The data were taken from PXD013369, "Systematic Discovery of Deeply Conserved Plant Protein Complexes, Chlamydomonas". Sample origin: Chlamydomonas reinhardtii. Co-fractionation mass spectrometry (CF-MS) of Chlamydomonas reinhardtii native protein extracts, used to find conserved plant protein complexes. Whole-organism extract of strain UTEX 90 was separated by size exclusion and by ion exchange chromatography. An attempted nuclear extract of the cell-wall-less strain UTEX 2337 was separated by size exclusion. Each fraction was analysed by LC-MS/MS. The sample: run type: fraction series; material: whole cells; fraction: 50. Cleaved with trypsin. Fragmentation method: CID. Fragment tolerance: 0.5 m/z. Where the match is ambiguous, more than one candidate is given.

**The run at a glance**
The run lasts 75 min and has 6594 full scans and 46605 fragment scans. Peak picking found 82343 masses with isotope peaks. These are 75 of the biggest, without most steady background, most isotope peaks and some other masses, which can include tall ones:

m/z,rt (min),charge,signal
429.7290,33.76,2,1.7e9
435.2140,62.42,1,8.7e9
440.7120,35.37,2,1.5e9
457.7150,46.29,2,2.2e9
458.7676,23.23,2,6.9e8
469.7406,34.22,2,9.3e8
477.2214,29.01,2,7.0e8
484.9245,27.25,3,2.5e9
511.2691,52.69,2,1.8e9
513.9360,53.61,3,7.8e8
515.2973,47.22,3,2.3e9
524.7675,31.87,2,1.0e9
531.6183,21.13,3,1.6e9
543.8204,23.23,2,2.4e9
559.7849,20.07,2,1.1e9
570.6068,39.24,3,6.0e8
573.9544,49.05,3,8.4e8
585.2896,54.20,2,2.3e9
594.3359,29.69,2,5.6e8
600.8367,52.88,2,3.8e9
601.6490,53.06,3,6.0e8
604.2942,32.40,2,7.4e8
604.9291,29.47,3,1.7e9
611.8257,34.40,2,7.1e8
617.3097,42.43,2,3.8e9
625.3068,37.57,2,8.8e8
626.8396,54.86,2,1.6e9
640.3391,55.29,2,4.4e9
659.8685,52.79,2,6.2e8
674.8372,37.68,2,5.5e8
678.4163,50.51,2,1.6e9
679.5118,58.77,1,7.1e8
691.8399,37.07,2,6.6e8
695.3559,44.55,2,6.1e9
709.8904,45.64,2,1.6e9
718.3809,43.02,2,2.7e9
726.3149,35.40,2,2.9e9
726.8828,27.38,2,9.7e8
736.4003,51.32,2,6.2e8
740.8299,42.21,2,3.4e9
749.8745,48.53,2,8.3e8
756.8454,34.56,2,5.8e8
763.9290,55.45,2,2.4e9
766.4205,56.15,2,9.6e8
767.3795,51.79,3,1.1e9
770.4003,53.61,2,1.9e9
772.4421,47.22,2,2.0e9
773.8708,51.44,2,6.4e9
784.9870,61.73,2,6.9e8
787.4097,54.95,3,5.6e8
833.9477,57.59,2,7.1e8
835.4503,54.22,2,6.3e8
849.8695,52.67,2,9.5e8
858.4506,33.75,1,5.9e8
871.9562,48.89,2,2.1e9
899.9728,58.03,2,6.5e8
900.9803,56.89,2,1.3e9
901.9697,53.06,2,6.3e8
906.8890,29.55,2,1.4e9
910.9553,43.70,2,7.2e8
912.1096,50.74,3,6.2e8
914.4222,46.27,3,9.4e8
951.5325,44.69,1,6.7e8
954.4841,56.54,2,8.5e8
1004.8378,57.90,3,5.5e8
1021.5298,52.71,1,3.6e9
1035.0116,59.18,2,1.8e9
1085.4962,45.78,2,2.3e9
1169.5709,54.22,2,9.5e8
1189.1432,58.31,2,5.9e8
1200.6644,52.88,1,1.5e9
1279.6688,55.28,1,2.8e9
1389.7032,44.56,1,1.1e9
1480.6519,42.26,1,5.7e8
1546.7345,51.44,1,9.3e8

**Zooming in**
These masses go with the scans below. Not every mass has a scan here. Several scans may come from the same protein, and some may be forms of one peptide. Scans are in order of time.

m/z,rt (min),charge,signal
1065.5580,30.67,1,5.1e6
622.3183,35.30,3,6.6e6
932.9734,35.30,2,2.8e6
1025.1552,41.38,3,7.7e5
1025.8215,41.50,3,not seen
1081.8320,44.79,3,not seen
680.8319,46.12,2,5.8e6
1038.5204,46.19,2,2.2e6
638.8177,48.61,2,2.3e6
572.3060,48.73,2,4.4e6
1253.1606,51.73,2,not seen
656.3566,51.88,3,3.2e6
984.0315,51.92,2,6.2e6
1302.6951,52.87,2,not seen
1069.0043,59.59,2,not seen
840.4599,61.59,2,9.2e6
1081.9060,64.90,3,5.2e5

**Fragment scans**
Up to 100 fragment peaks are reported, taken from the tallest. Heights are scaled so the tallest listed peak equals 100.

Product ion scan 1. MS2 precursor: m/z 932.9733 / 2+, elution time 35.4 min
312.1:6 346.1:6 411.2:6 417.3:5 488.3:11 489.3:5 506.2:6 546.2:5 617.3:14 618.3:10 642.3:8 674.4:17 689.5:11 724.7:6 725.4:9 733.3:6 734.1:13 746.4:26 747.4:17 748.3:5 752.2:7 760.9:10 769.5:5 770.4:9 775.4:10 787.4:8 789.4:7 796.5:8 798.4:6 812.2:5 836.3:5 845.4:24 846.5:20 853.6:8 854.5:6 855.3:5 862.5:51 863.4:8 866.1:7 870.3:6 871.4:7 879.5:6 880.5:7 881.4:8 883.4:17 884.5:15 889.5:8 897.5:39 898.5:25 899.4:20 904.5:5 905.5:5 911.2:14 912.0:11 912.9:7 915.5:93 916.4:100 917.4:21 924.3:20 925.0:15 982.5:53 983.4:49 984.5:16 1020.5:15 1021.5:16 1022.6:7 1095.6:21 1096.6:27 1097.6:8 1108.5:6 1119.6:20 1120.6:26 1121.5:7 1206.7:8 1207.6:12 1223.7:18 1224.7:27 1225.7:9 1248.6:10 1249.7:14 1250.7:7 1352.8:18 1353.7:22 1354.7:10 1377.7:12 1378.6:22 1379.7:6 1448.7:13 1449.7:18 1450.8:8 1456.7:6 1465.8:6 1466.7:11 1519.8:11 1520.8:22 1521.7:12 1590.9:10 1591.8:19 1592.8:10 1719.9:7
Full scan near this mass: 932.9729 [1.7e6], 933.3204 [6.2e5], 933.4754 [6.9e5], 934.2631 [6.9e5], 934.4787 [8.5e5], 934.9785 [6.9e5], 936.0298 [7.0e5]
Fragment ions:
y3: 346.1
y4: 417.3
y5: 488.3
y6: 617.3
b7: 642.3
b13^2+: 689.5
y13^2+: 733.3
y7: 746.4
b8-H2O: 752.2
b8: 770.4
y8: 845.4
b9: 883.4
y17^2+: 897.5
precursor-H2O^2+: 924.3
y9: 982.5
b10: 1020.5
y10: 1095.6
b11: 1119.6
y11-NH3: 1206.7
y11: 1223.7
b12: 1248.6
y12: 1352.8
b13: 1377.7
b14: 1448.7
y13: 1465.8
b15: 1519.8
b16: 1590.9
Best hit: AAGAELEQLHVEEAAAQK
Confidence in the match: 0.99
From: SAM domain-containing protein (CHLRE_10g419950v5, A0A2K3D937)

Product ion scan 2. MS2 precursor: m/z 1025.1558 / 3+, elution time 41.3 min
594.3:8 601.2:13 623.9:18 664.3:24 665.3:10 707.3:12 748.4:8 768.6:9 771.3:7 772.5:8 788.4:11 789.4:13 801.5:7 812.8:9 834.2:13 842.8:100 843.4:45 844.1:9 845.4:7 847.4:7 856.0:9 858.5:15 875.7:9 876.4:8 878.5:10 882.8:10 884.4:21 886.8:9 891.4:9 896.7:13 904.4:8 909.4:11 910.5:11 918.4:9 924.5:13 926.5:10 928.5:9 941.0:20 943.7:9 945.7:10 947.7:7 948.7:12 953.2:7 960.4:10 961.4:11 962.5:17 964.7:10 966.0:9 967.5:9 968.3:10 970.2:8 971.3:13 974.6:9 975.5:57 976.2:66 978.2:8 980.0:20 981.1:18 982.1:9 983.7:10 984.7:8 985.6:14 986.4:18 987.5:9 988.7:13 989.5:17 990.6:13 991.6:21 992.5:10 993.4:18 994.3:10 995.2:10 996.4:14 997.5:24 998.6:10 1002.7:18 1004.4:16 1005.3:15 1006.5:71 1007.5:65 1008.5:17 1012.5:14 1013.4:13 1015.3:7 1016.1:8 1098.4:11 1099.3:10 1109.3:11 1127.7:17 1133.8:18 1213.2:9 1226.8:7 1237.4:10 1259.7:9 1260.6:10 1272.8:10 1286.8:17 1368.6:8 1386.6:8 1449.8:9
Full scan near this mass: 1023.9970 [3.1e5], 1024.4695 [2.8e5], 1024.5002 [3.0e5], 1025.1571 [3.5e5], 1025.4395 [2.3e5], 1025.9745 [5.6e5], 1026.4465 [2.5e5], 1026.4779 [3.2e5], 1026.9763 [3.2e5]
Fragment ions:
y7: 601.2
y9: 771.3
y10: 858.5
y23^2+: 924.5
y24^2+: 960.4
b24^2+: 971.3
y26-H2O^2+: 1015.3
y13: 1133.8
b14: 1226.8
b31^2+: 1286.8
b16: 1368.6
y17: 1449.8
Best hit: SHVMENSGGAGGAAAAGAGAGTGTFGASGLVAGAAGR
Confidence in the match: 0.90
From: Nuclear pore complex protein Nup85 (CHLRE_08g383650v5, A0A2K3DI91)

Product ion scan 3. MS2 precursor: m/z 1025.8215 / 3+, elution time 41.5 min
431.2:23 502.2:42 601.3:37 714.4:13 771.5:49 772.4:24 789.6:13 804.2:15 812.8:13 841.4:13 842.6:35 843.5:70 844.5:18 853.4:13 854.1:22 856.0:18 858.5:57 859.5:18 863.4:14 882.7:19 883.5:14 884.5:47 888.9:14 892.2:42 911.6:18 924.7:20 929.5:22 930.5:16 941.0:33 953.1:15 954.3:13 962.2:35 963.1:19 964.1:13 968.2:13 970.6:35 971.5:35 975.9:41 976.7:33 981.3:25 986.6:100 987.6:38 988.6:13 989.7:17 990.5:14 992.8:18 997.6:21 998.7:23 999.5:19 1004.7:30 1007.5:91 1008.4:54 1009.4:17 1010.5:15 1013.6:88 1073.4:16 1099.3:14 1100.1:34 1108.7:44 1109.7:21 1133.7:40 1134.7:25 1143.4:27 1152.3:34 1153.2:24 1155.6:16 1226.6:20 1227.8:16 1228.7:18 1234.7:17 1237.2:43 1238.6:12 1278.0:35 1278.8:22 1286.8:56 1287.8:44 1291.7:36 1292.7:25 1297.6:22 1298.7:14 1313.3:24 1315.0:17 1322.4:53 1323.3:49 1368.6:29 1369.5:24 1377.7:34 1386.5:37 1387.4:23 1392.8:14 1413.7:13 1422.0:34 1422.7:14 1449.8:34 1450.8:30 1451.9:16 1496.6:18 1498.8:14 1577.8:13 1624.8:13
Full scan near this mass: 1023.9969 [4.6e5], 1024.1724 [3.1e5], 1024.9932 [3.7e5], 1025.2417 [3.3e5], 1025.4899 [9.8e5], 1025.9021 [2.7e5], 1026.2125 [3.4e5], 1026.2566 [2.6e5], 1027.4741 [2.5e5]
Fragment ions:
y5: 431.2
y6: 502.2
y7: 601.3
y8: 714.4
y9: 771.5
y9 iso1: 772.4
y19^2+: 789.6
b20^2+: 812.8
b21^2+ or y10-NH3: 841.4
y21^2+: 853.4
y10: 858.5
y10 iso1: 859.5
b22^2+: 892.2
y23^2+: 924.7
y11: 929.5
y11 iso1: 930.5
y12: 986.6
y12 iso1: 987.6
b27^2+: 1108.7
y13: 1133.7
y13 iso1: 1134.7
b28^2+: 1152.3
b13: 1155.6
b14: 1226.6
b14 iso1: 1227.8
y14: 1234.7
b30^2+: 1237.2
b31^2+: 1286.8
y15: 1291.7
y15 iso1: 1292.7
b15: 1297.6
b15 iso1: 1298.7
b32^2+: 1322.4
b16: 1368.6
b16 iso1: 1369.5
b34^2+: 1386.5
y16: 1392.8
b35^2+: 1422.0
y17: 1449.8
y17 iso1: 1450.8
b18: 1496.6
y19: 1577.8
b20: 1624.8
Best hit: SHVMENSGGAGGAAAAGAGAGTGTFGASGLVAGAAGR at M+2
Confidence in the match: 0.98
From: Nuclear pore complex protein Nup85 (CHLRE_08g383650v5, A0A2K3DI91)

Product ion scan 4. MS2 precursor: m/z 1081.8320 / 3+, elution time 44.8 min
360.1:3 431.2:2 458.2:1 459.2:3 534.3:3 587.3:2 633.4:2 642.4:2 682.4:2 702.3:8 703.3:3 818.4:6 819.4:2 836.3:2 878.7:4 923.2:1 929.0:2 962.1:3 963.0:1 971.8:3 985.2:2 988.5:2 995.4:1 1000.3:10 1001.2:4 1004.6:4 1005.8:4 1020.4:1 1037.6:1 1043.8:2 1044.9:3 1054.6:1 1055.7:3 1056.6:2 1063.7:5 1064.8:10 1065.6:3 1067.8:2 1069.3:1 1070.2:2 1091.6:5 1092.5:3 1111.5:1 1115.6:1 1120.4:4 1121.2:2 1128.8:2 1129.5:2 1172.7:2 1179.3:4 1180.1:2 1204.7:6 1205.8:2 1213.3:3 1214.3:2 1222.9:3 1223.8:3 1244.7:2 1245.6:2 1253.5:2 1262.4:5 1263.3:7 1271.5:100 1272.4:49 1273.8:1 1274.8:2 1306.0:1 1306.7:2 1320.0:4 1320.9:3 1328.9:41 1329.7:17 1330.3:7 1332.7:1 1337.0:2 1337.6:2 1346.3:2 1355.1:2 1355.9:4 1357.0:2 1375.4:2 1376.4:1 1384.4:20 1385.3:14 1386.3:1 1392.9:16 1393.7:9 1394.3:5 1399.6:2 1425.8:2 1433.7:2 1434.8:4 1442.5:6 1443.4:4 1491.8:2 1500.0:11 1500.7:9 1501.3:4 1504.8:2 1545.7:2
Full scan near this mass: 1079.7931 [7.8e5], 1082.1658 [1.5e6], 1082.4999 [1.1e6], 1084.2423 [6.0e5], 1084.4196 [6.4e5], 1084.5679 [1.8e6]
Fragment ions:
b3: 360.1
b4: 459.2
y5: 534.3
b5: 587.3
b6: 702.3
b6 iso1: 703.3
y8: 818.4
y8 iso1: 819.4
y17^2+: 878.7
y19^2+: 971.8
y20^2+ or y29^3+: 1000.3
y9: 1004.6
y21^2+: 1064.8
y10: 1091.6
y10 iso1: 1092.5
y23^2+: 1179.3
b11: 1244.7
b11 iso1: 1245.6
y25^2+: 1271.5
y26^2+: 1328.9
b26^2+: 1355.1
y27^2+: 1392.9
y13: 1433.7
y29^2+: 1500.0
Best hit: LMDVQDPSTQEGGEGGHATQLSWGQVSASNR at M+1
Confidence in the match: 0.75
Other contenders: LMDVQDPSTQ[Deamidated]EGGEGGHATQLSWGQVSASNR 0.25
From: Nuclear pore complex protein Nup85 (CHLRE_08g383650v5, A0A2K3DI91)

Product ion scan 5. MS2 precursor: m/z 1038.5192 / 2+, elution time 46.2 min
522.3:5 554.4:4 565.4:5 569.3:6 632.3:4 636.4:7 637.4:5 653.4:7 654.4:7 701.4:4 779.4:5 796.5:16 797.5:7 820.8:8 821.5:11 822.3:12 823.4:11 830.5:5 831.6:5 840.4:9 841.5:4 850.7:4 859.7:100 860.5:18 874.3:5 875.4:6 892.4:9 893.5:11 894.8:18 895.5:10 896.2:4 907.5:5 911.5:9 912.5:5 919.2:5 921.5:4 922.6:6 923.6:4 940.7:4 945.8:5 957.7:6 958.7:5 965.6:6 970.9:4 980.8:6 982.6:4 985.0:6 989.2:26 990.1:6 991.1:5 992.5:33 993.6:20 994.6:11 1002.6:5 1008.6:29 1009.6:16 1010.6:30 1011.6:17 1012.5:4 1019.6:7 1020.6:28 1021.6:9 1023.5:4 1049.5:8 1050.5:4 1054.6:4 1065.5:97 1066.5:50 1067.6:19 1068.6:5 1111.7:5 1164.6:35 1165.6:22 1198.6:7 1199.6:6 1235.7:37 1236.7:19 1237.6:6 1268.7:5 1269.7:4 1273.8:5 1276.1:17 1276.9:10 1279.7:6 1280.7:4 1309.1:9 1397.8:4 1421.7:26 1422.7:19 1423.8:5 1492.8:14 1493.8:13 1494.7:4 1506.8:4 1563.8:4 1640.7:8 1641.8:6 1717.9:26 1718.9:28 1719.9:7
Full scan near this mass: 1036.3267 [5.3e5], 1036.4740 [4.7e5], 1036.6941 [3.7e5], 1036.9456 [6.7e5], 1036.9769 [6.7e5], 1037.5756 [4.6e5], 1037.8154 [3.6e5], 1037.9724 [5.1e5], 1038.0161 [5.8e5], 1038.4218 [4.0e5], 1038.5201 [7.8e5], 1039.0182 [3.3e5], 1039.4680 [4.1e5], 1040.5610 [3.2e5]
Fragment ions:
b8-H2O: 565.4
y7: 569.3
b9-H2O: 636.4
b9: 654.4
y10-NH3: 779.4
y10: 796.5
y10 iso1: 797.5
b10-H2O: 822.3
b10: 840.4
b10 iso1: 841.5
y20^2+: 859.7
b11-H2O or y11-H2O: 893.5
y11 or b11: 911.5
a12: 982.6
b12-H2O: 992.5
b12-H2O iso1: 993.6
y12: 1008.6
b12: 1010.6
b12 iso1: 1011.6
b13-H2O: 1049.5
b13-H2O iso1: 1050.5
y13: 1065.5
y13 iso1: 1066.5
b13: 1067.6
b13 iso1: 1068.6
y14: 1164.6
y14 iso1: 1165.6
y15: 1235.7
y15 iso1: 1236.7
b15: 1279.7
b15 iso1: 1280.7
y16: 1421.7
y16 iso1: 1422.7
y17: 1492.8
y17 iso1: 1493.8
b18: 1506.8
y20: 1717.9
y20 iso1: 1718.9
Best hit: GGATAPGAAWAVGPDGGLGGGPGPK at M+1
Confidence in the match: 0.99
From: Nuclear pore complex protein Nup85 (CHLRE_08g383650v5, A0A2K3DI91)

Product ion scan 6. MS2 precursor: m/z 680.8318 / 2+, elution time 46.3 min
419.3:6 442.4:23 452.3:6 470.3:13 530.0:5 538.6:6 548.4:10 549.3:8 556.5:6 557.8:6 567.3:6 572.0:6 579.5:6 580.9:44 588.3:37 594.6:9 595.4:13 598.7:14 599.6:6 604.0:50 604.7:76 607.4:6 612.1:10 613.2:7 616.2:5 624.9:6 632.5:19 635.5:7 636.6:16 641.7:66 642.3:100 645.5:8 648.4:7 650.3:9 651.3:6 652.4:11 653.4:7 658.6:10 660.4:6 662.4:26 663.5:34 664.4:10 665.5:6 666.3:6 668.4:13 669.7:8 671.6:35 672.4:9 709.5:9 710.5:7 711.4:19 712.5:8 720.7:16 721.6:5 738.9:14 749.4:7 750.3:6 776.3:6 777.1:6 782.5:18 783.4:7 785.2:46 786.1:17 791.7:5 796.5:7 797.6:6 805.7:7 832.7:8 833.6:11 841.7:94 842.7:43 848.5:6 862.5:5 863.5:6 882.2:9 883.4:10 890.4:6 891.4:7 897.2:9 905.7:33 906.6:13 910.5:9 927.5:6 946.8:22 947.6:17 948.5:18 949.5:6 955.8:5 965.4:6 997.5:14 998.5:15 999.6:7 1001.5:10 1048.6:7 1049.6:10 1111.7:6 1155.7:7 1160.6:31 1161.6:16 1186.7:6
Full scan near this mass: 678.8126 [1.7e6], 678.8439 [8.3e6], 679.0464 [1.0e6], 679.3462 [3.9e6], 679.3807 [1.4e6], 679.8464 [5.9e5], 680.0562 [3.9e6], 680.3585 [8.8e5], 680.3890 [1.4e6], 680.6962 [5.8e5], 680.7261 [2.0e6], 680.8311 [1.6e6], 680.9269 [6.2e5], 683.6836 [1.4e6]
Fragment ions:
y3: 419.3
y4: 548.4
b5: 579.5
y9^2+: 580.9
b6-H2O: 632.5
b6: 650.3
precursor-H2O^2+: 671.6
y5: 711.4
y5 iso1: 712.5
y6: 782.5
y6 iso1: 783.4
y7: 910.5
y8: 997.5
y9: 1160.6
y9 iso1: 1161.6
b10: 1186.7
Best hit: TVYSQAYELMR
Confidence in the match: 0.90
From: SAM domain-containing protein (CHLRE_10g419950v5, A0A2K3D937)

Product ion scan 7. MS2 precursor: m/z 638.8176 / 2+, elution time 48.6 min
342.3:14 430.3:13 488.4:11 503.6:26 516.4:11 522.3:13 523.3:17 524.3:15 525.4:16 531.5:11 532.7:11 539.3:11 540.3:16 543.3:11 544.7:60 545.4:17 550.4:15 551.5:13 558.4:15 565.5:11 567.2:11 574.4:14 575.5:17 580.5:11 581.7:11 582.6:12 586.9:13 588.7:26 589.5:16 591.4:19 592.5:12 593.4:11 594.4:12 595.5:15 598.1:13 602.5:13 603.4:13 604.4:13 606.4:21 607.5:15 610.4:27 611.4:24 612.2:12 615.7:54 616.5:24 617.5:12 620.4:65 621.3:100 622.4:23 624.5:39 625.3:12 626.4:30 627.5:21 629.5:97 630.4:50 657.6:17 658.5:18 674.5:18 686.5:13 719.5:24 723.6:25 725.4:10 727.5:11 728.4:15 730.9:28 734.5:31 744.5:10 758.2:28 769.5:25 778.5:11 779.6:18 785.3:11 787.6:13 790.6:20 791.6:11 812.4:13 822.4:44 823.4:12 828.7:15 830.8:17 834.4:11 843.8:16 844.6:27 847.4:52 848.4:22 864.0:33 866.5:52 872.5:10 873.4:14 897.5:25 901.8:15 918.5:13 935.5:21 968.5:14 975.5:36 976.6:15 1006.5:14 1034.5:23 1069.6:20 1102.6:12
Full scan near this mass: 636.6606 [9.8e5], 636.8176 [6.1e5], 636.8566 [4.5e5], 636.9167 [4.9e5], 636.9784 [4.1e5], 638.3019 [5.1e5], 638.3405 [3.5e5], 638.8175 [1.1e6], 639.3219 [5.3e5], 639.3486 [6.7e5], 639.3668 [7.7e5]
Fragment ions:
b5: 430.3
y10^2+: 544.7
b7: 558.4
y4: 591.4
precursor-H2O^2+: 629.5
b8: 686.5
y5: 719.5
y6: 790.6
y6 iso1: 791.6
y7: 847.4
y7 iso1: 848.4
b9: 872.5
y8: 918.5
y9: 975.5
y9 iso1: 976.6
b11: 1102.6
Best hit: GMLGAGAQWMVR
Confidence in the match: 0.99
From: Nuclear pore complex protein Nup85 (CHLRE_08g383650v5, A0A2K3DI91)

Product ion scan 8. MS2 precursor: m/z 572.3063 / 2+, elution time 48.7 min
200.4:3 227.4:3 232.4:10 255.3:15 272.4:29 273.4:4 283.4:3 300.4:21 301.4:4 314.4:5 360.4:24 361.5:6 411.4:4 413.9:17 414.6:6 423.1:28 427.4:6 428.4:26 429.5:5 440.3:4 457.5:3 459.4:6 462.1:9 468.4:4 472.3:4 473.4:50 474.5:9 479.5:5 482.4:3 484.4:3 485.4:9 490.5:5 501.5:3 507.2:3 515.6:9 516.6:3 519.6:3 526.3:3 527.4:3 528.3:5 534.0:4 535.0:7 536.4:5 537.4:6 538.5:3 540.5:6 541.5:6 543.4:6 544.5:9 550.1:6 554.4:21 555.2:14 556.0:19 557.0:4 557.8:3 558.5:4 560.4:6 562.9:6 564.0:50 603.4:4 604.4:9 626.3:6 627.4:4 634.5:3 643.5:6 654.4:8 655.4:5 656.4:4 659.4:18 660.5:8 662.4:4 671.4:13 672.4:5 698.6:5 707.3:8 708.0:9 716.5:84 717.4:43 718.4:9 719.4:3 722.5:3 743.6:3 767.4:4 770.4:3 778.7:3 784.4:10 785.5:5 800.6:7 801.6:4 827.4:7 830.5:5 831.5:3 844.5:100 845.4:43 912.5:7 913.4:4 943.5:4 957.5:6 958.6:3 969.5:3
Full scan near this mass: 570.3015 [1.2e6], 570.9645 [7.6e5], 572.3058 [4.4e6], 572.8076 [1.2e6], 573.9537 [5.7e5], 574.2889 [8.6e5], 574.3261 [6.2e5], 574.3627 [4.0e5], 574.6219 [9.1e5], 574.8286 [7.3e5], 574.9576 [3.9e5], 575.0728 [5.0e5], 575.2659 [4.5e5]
Fragment ions:
y2: 232.4
a2: 272.4
b2: 300.4
y3: 360.4
y3 iso1: 361.5
b3-NH3: 411.4
y7^2+: 423.1
b3: 428.4
b3 iso1: 429.5
b4-NH3: 468.4
y4: 473.4
y4 iso1: 474.5
b4: 485.4
b5-NH3: 654.4
y5: 659.4
y5 iso1: 660.5
b5: 671.4
b5 iso1: 672.4
y6: 716.5
y6 iso1: 717.4
b6: 784.4
b6 iso1: 785.5
y7: 844.5
y7 iso1: 845.4
b7: 912.5
b7 iso1: 913.4
b8: 969.5
Best hit: WLQGWIQGR
Confidence in the match: 0.99
From: SAM domain-containing protein (CHLRE_10g419950v5, A0A2K3D937)

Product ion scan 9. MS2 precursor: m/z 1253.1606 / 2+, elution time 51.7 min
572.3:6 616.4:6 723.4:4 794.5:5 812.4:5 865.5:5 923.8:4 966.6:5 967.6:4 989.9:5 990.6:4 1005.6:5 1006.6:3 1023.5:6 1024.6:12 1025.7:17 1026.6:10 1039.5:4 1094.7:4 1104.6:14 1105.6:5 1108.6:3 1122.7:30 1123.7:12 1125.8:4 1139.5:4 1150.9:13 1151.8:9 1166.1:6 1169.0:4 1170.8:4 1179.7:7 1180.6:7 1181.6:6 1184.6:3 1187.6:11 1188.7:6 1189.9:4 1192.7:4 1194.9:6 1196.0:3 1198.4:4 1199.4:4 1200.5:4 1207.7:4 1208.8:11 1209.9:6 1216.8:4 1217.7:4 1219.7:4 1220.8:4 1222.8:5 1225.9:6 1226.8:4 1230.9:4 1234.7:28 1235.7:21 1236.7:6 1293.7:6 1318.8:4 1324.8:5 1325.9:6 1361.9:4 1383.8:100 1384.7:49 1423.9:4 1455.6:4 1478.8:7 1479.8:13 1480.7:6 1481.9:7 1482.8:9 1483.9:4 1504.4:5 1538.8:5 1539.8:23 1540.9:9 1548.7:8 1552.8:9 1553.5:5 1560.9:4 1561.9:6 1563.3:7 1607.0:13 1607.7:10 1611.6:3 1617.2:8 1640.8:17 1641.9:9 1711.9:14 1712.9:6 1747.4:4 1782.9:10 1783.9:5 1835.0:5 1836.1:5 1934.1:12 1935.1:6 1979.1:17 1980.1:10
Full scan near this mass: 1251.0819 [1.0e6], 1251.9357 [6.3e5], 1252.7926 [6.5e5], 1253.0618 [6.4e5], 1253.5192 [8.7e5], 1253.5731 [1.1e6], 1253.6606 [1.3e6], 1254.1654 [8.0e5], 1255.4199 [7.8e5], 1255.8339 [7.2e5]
Fragment ions:
y5: 572.3
b8: 723.4
b9: 794.5
b10: 865.5
b11: 966.6
y10: 967.6
b12-H2O: 1005.6
b12: 1023.5
y11: 1024.6
y22^2+: 1025.7
b13-H2O: 1104.6
b13-H2O iso1: 1105.6
b13: 1122.7
b13 iso1: 1123.7
y12: 1187.6
y12 iso1: 1188.7
b14: 1219.7
b15: 1318.8
y14: 1383.8
y14 iso1: 1384.7
b16: 1481.9
y15: 1482.8
y15 iso1: 1483.9
b17: 1538.8
y16: 1539.8
y16 iso1: 1540.9
y17: 1640.8
y17 iso1: 1641.9
y18: 1711.9
y18 iso1: 1712.9
y19: 1782.9
y19 iso1: 1783.9
b21: 1835.0
b21 iso1: 1836.1
b22: 1934.1
b22 iso1: 1935.1
y21: 1979.1
y21 iso1: 1980.1
Best hit: GAVVEAPVAATGVPVYGGPAAVPHGYV
Confidence in the match: 0.99
From: SAM domain-containing protein (CHLRE_10g419950v5, A0A2K3D937)

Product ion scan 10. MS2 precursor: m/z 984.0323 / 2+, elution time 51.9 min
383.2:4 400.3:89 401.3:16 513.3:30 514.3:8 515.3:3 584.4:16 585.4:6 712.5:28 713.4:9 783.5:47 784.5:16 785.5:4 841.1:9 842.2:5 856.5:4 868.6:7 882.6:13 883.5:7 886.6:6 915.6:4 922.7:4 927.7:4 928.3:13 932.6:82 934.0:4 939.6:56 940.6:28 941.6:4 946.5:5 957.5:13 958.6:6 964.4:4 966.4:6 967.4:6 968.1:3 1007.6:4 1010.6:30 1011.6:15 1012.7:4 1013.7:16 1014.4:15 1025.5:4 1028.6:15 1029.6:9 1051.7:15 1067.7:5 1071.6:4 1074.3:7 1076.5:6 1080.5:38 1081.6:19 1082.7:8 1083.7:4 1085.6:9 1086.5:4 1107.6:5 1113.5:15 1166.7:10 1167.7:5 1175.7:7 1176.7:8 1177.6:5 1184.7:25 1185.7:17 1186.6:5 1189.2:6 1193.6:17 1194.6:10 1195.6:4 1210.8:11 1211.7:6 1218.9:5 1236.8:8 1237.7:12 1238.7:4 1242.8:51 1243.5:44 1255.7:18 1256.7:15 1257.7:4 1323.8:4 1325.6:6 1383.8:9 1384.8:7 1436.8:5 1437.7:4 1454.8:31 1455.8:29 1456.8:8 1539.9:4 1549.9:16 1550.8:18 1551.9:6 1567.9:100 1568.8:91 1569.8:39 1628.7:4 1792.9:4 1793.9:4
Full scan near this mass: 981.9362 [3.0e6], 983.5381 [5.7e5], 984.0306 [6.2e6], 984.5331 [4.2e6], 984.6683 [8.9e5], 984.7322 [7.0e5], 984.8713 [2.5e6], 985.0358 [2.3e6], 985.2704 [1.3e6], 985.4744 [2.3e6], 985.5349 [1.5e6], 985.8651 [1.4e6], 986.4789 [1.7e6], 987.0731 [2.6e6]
Fragment ions:
y4-NH3: 383.2
y4: 400.3
y4 iso1: 401.3
y5: 513.3
y5 iso1: 514.3
b6: 515.3
y6: 584.4
y6 iso1: 585.4
y7: 712.5
y7 iso1: 713.4
y8: 783.5
y8 iso1: 784.5
b9-H2O: 868.6
y9: 882.6
y9 iso1: 883.5
b9: 886.6
y10: 939.6
y10 iso1: 940.6
b10: 957.5
b10 iso1: 958.6
y11: 1010.6
y11 iso1: 1011.6
b11: 1028.6
b11 iso1: 1029.6
b12-H2O: 1067.7
y12: 1081.6
y12 iso1: 1082.7
b12: 1085.6
b12 iso1: 1086.5
b13-H2O: 1166.7
b13-H2O iso1: 1167.7
b13: 1184.7
b13 iso1: 1185.7
y13-NH3: 1193.6
y13-NH3 iso1: 1194.6
y13: 1210.8
y13 iso1: 1211.7
b14-H2O: 1237.7
b14-H2O iso1: 1238.7
b14: 1255.7
b14 iso1: 1256.7
y14: 1323.8
b15: 1383.8
b15 iso1: 1384.8
b16-H2O: 1436.8
b16: 1454.8
b16 iso1: 1455.8
b17-H2O: 1549.9
b17-NH3: 1550.8
b17-NH3 iso1: 1551.9
b17: 1567.9
b17 iso1: 1568.8
b20: 1792.9
b20 iso1: 1793.9
Best hit: ATAAISELEAAGVAQALPGAR
Confidence in the match: 0.99
From: SAM domain-containing protein (CHLRE_10g419950v5, A0A2K3D937)

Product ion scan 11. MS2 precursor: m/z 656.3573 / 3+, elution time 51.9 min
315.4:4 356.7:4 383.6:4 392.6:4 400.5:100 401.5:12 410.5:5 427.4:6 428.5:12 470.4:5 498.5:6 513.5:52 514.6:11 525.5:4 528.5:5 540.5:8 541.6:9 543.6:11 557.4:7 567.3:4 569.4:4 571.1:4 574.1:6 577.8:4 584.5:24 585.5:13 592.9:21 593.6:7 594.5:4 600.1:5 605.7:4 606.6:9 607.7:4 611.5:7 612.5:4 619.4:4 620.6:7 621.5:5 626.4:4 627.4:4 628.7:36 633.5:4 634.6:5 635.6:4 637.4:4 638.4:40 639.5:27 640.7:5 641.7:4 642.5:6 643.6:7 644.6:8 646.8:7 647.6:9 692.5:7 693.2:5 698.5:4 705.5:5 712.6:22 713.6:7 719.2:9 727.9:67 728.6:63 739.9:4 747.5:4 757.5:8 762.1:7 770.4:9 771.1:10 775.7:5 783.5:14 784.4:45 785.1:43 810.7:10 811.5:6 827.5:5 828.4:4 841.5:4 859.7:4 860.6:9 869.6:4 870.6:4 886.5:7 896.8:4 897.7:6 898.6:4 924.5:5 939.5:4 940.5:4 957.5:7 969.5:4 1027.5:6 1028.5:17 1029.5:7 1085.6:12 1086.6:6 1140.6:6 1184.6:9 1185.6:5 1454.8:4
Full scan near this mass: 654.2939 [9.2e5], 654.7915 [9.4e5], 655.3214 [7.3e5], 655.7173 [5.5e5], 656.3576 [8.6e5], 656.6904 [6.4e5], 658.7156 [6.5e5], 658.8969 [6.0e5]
Same neutral mass as scan 10, at another charge and at about the same time. The peaks in common include scan 10's b12, b13, b16, y4, y5, y6, y7 and y8.
Fragment ions:
b4: 315.4
y4: 400.5
y4 iso1: 401.5
b5: 428.5
y5: 513.5
y5 iso1: 514.6
y12^2+: 541.6
b12^2+: 543.6
y6: 584.5
b13^2+: 592.9
b7-H2O: 626.4
b14^2+: 628.7
b7: 644.6
y7: 712.6
y7 iso1: 713.6
b16-H2O^2+: 719.2
b16^2+: 727.9
b8: 757.5
y16^2+: 770.4
y8: 783.5
b17^2+: 784.4
b9: 886.5
b10: 957.5
b11: 1028.5
b11 iso1: 1029.5
b12: 1085.6
b12 iso1: 1086.6
b13: 1184.6
b13 iso1: 1185.6
b16: 1454.8
Best hit: ATAAISELEAAGVAQALPGAR
Confidence in the match: 0.99
From: SAM domain-containing protein (CHLRE_10g419950v5, A0A2K3D937)

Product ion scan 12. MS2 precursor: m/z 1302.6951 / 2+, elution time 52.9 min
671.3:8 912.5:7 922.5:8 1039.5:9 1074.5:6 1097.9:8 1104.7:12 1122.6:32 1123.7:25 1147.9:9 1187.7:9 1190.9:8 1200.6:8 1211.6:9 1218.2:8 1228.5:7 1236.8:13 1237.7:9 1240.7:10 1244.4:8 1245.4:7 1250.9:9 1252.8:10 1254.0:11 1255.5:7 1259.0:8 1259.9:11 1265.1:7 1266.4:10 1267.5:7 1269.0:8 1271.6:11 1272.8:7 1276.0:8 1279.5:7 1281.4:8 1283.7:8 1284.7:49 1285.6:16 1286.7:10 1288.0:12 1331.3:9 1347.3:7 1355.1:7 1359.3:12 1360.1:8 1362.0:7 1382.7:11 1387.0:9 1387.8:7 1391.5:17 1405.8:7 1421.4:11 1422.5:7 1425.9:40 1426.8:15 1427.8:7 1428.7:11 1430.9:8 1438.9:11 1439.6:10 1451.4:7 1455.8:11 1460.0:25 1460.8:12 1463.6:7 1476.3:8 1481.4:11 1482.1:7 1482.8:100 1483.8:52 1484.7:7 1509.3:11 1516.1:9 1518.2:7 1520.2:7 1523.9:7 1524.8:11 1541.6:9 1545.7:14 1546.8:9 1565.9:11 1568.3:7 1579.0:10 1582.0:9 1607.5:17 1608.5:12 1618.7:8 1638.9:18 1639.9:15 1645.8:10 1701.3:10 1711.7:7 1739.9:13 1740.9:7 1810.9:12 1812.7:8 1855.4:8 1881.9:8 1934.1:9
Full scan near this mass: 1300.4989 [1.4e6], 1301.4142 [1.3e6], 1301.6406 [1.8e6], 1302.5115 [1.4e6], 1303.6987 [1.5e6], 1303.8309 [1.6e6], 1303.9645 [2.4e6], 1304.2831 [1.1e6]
Against scan 9, the neutral mass is about 99.07 Da heavier. Recurring here: that scan's b13 and b22. Shifted by that mass: that scan's y5 to 671.3 (y6 here), y12 to 1286.7 (y13 here), y14 to 1482.8 (y15 here), y15 to 1582.0 (y16 here), y16 to 1638.9 (y17 here).
Fragment ions:
y6: 671.3
y9: 912.5
y22^2+: 1039.5
b13-H2O: 1104.7
b13: 1122.6
y13: 1286.7
y15: 1482.8
y15 iso1: 1483.8
y16: 1582.0
y17: 1638.9
y17 iso1: 1639.9
y18: 1739.9
y18 iso1: 1740.9
y19: 1810.9
y20: 1881.9
b22: 1934.1
Best hit: GAVVEAPVAATGVPVYGGPAAVPHGYVV
Confidence in the match: 0.90
From: SAM domain-containing protein (CHLRE_10g419950v5, A0A2K3D937)

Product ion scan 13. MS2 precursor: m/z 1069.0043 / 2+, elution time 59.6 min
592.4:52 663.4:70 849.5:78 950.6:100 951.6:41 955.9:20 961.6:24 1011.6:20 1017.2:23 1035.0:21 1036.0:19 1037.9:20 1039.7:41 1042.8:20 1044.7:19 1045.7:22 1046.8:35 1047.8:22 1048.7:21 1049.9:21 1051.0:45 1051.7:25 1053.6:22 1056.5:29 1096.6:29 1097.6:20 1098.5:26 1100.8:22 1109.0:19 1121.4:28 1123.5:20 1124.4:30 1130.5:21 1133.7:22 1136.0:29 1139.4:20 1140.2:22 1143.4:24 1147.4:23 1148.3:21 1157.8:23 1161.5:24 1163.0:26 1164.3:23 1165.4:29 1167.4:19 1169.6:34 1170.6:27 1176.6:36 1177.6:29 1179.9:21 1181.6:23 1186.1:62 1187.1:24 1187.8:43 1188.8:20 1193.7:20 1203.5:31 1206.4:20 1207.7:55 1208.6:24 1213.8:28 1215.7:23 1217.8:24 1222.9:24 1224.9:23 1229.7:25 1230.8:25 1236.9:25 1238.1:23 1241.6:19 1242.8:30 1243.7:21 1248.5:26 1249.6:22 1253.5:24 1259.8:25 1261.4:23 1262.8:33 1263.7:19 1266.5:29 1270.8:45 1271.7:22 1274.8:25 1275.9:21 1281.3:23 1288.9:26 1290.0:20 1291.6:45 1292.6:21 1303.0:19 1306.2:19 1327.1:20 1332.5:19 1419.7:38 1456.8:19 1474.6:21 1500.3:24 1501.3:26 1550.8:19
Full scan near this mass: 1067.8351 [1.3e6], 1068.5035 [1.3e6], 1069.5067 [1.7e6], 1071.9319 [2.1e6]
Fragment ions:
y5: 592.4
y6: 663.4
y7: 849.5
y8: 950.6
y8 iso1: 951.6
b9: 961.6
b10-H2O: 1056.5
b11-H2O: 1169.6
b11-H2O iso1: 1170.6
y10: 1176.6
y10 iso1: 1177.6
b11: 1187.8
b11 iso1: 1188.8
b12-H2O: 1270.8
y11: 1291.6
y11 iso1: 1292.6
y12: 1419.7
b13-H2O: 1456.8
y13: 1550.8
Best hit: LLSSADMQDLLTWAGEC[Carbamidomethyl]AR
Confidence in the match: 0.99
From: Nuclear pore complex protein Nup85 (CHLRE_08g383650v5, A0A2K3DI91)

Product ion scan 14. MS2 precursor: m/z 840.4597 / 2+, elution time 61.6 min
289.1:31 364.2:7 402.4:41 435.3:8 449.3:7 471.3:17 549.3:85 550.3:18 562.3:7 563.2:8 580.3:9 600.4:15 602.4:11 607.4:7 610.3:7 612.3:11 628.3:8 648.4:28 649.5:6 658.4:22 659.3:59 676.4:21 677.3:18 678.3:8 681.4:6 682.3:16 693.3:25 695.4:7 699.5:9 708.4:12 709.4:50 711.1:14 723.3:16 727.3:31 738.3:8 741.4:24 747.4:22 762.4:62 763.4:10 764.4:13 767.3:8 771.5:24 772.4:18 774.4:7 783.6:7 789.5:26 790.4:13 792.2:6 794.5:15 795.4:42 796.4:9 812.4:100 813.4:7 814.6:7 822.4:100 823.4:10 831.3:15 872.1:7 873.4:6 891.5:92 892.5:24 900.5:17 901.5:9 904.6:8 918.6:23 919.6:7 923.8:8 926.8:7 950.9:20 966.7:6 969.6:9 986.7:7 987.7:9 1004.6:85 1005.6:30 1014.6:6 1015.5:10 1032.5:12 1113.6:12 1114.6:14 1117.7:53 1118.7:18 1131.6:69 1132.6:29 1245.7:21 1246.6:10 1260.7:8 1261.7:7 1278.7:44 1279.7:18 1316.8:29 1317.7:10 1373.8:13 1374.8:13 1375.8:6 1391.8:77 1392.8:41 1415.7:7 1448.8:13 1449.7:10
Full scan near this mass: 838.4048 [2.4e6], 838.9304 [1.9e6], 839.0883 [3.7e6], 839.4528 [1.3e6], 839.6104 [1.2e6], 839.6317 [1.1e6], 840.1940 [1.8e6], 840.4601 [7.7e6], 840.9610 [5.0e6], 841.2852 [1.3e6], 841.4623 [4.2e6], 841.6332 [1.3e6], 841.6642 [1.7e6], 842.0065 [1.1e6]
Fragment ions:
y3: 289.1
b3: 364.2
y4: 402.4
b4: 435.3
y5: 549.3
y5 iso1: 550.3
b5: 563.2
y6: 648.4
y6 iso1: 649.5
b6-H2O: 658.4
b6-NH3 or y12^2+: 659.3
b6: 676.4
y13^2+: 708.4
y7: 762.4
y7 iso1: 763.4
b7-H2O: 771.5
b7: 789.5
b7 iso1: 790.4
y8-H2O: 873.4
y8: 891.5
y8 iso1: 892.5
b8-H2O: 900.5
b8: 918.6
b8 iso1: 919.6
y9-H2O: 986.7
y9: 1004.6
y9 iso1: 1005.6
b9-H2O: 1014.6
b9-NH3: 1015.5
b9: 1032.5
b10-H2O: 1113.6
b10-NH3: 1114.6
y10: 1117.7
y10 iso1: 1118.7
b10: 1131.6
b10 iso1: 1132.6
y11: 1245.7
y11 iso1: 1246.6
b11-H2O: 1260.7
b11: 1278.7
b11 iso1: 1279.7
y12: 1316.8
y12 iso1: 1317.7
b12-H2O: 1373.8
b12-NH3: 1374.8
b12-NH3 iso1: 1375.8
b12: 1391.8
b12 iso1: 1392.8
y13: 1415.7
b13: 1448.8
b13 iso1: 1449.7
Best hit: TYVAQLLENVFLGGR
Confidence in the match: 0.99
From: SAM domain-containing protein (CHLRE_10g419950v5, A0A2K3D937)

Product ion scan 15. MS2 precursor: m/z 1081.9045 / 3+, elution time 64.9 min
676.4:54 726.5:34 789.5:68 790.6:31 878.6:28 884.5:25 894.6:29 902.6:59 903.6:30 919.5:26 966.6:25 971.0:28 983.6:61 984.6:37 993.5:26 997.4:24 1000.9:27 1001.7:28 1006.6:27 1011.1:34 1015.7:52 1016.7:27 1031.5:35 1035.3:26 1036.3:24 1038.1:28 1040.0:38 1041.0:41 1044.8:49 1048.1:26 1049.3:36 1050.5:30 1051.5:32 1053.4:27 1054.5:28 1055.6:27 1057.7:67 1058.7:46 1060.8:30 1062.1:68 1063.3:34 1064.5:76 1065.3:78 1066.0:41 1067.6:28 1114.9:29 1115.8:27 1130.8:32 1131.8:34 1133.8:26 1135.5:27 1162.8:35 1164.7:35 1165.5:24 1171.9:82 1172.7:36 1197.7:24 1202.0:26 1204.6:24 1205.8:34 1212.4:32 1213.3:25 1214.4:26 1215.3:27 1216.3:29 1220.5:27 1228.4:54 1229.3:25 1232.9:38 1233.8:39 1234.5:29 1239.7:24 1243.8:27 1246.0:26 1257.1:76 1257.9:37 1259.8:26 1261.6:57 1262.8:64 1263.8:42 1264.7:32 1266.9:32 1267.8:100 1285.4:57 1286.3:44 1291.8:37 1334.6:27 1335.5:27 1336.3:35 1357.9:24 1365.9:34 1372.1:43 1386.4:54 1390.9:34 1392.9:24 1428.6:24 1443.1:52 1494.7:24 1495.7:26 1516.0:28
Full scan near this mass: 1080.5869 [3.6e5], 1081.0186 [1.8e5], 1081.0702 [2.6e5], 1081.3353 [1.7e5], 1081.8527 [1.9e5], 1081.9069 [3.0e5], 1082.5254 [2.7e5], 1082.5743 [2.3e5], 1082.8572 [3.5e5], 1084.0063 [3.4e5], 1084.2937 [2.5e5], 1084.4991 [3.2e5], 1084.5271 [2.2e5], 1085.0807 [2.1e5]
Fragment ions:
y6: 676.4
b7: 726.5
y7: 789.5
y7 iso1: 790.6
b9: 884.5
y8: 902.6
y8 iso1: 903.6
b10: 983.6
b10 iso1: 984.6
y18^2+: 993.5
y9: 1015.7
y9 iso1: 1016.7
y19^2+: 1057.7
b22^2+: 1171.9
y22^2+: 1216.3
b23^2+: 1228.4
y11: 1243.8
y23^2+: 1259.8
b27^2+: 1428.6
Best hit: QNGLEAISAVFQENEVTGLDLILLTEGELK
Confidence in the match: 0.90
From: SAM domain-containing protein (CHLRE_10g419950v5, A0A2K3D937)

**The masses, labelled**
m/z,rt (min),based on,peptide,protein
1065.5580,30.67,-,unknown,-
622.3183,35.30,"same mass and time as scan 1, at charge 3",AAGAELEQLHVEEAAAQK,SAM domain-containing protein (A0A2K3D937)
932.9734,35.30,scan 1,AAGAELEQLHVEEAAAQK,SAM domain-containing protein (A0A2K3D937)
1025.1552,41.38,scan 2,SHVMENSGGAGGAAAAGAGAGTGTFGASGLVAGAAGR,Nuclear pore complex protein Nup85 (A0A2K3DI91)
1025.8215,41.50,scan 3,SHVMENSGGAGGAAAAGAGAGTGTFGASGLVAGAAGR at M+2,Nuclear pore complex protein Nup85 (A0A2K3DI91)
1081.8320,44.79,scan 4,LMDVQDPSTQEGGEGGHATQLSWGQVSASNR at M+1 (uncertain),Nuclear pore complex protein Nup85 (A0A2K3DI91)
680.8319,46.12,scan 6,TVYSQAYELMR,SAM domain-containing protein (A0A2K3D937)
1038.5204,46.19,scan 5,GGATAPGAAWAVGPDGGLGGGPGPK at M+1,Nuclear pore complex protein Nup85 (A0A2K3DI91)
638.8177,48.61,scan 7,GMLGAGAQWMVR,Nuclear pore complex protein Nup85 (A0A2K3DI91)
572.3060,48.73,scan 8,WLQGWIQGR,SAM domain-containing protein (A0A2K3D937)
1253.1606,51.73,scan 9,GAVVEAPVAATGVPVYGGPAAVPHGYV,SAM domain-containing protein (A0A2K3D937)
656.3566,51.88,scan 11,ATAAISELEAAGVAQALPGAR,SAM domain-containing protein (A0A2K3D937)
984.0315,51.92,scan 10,ATAAISELEAAGVAQALPGAR,SAM domain-containing protein (A0A2K3D937)
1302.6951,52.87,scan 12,GAVVEAPVAATGVPVYGGPAAVPHGYVV,SAM domain-containing protein (A0A2K3D937)
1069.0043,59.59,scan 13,LLSSADMQDLLTWAGEC[Carbamidomethyl]AR,Nuclear pore complex protein Nup85 (A0A2K3DI91)
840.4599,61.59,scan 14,TYVAQLLENVFLGGR,SAM domain-containing protein (A0A2K3D937)
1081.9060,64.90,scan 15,QNGLEAISAVFQENEVTGLDLILLTEGELK,SAM domain-containing protein (A0A2K3D937)

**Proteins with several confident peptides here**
- Scans 1, 6, 8, 9, 10, 11, 12, 14 and 15: 8 peptides of SAM domain-containing protein (CHLRE_10g419950v5, A0A2K3D937). These scans cover residues 23-52, 195-215, 286-303, 320-334, 362-372, 504-512 and 549-576 of its 576 residues.
- Scans 2, 3, 4, 5, 7 and 13: 5 peptides of Nuclear pore complex protein Nup85 (CHLRE_08g383650v5, A0A2K3DI91). These scans cover residues 30-60, 591-602, 781-824 and 854-890 of its 898 residues.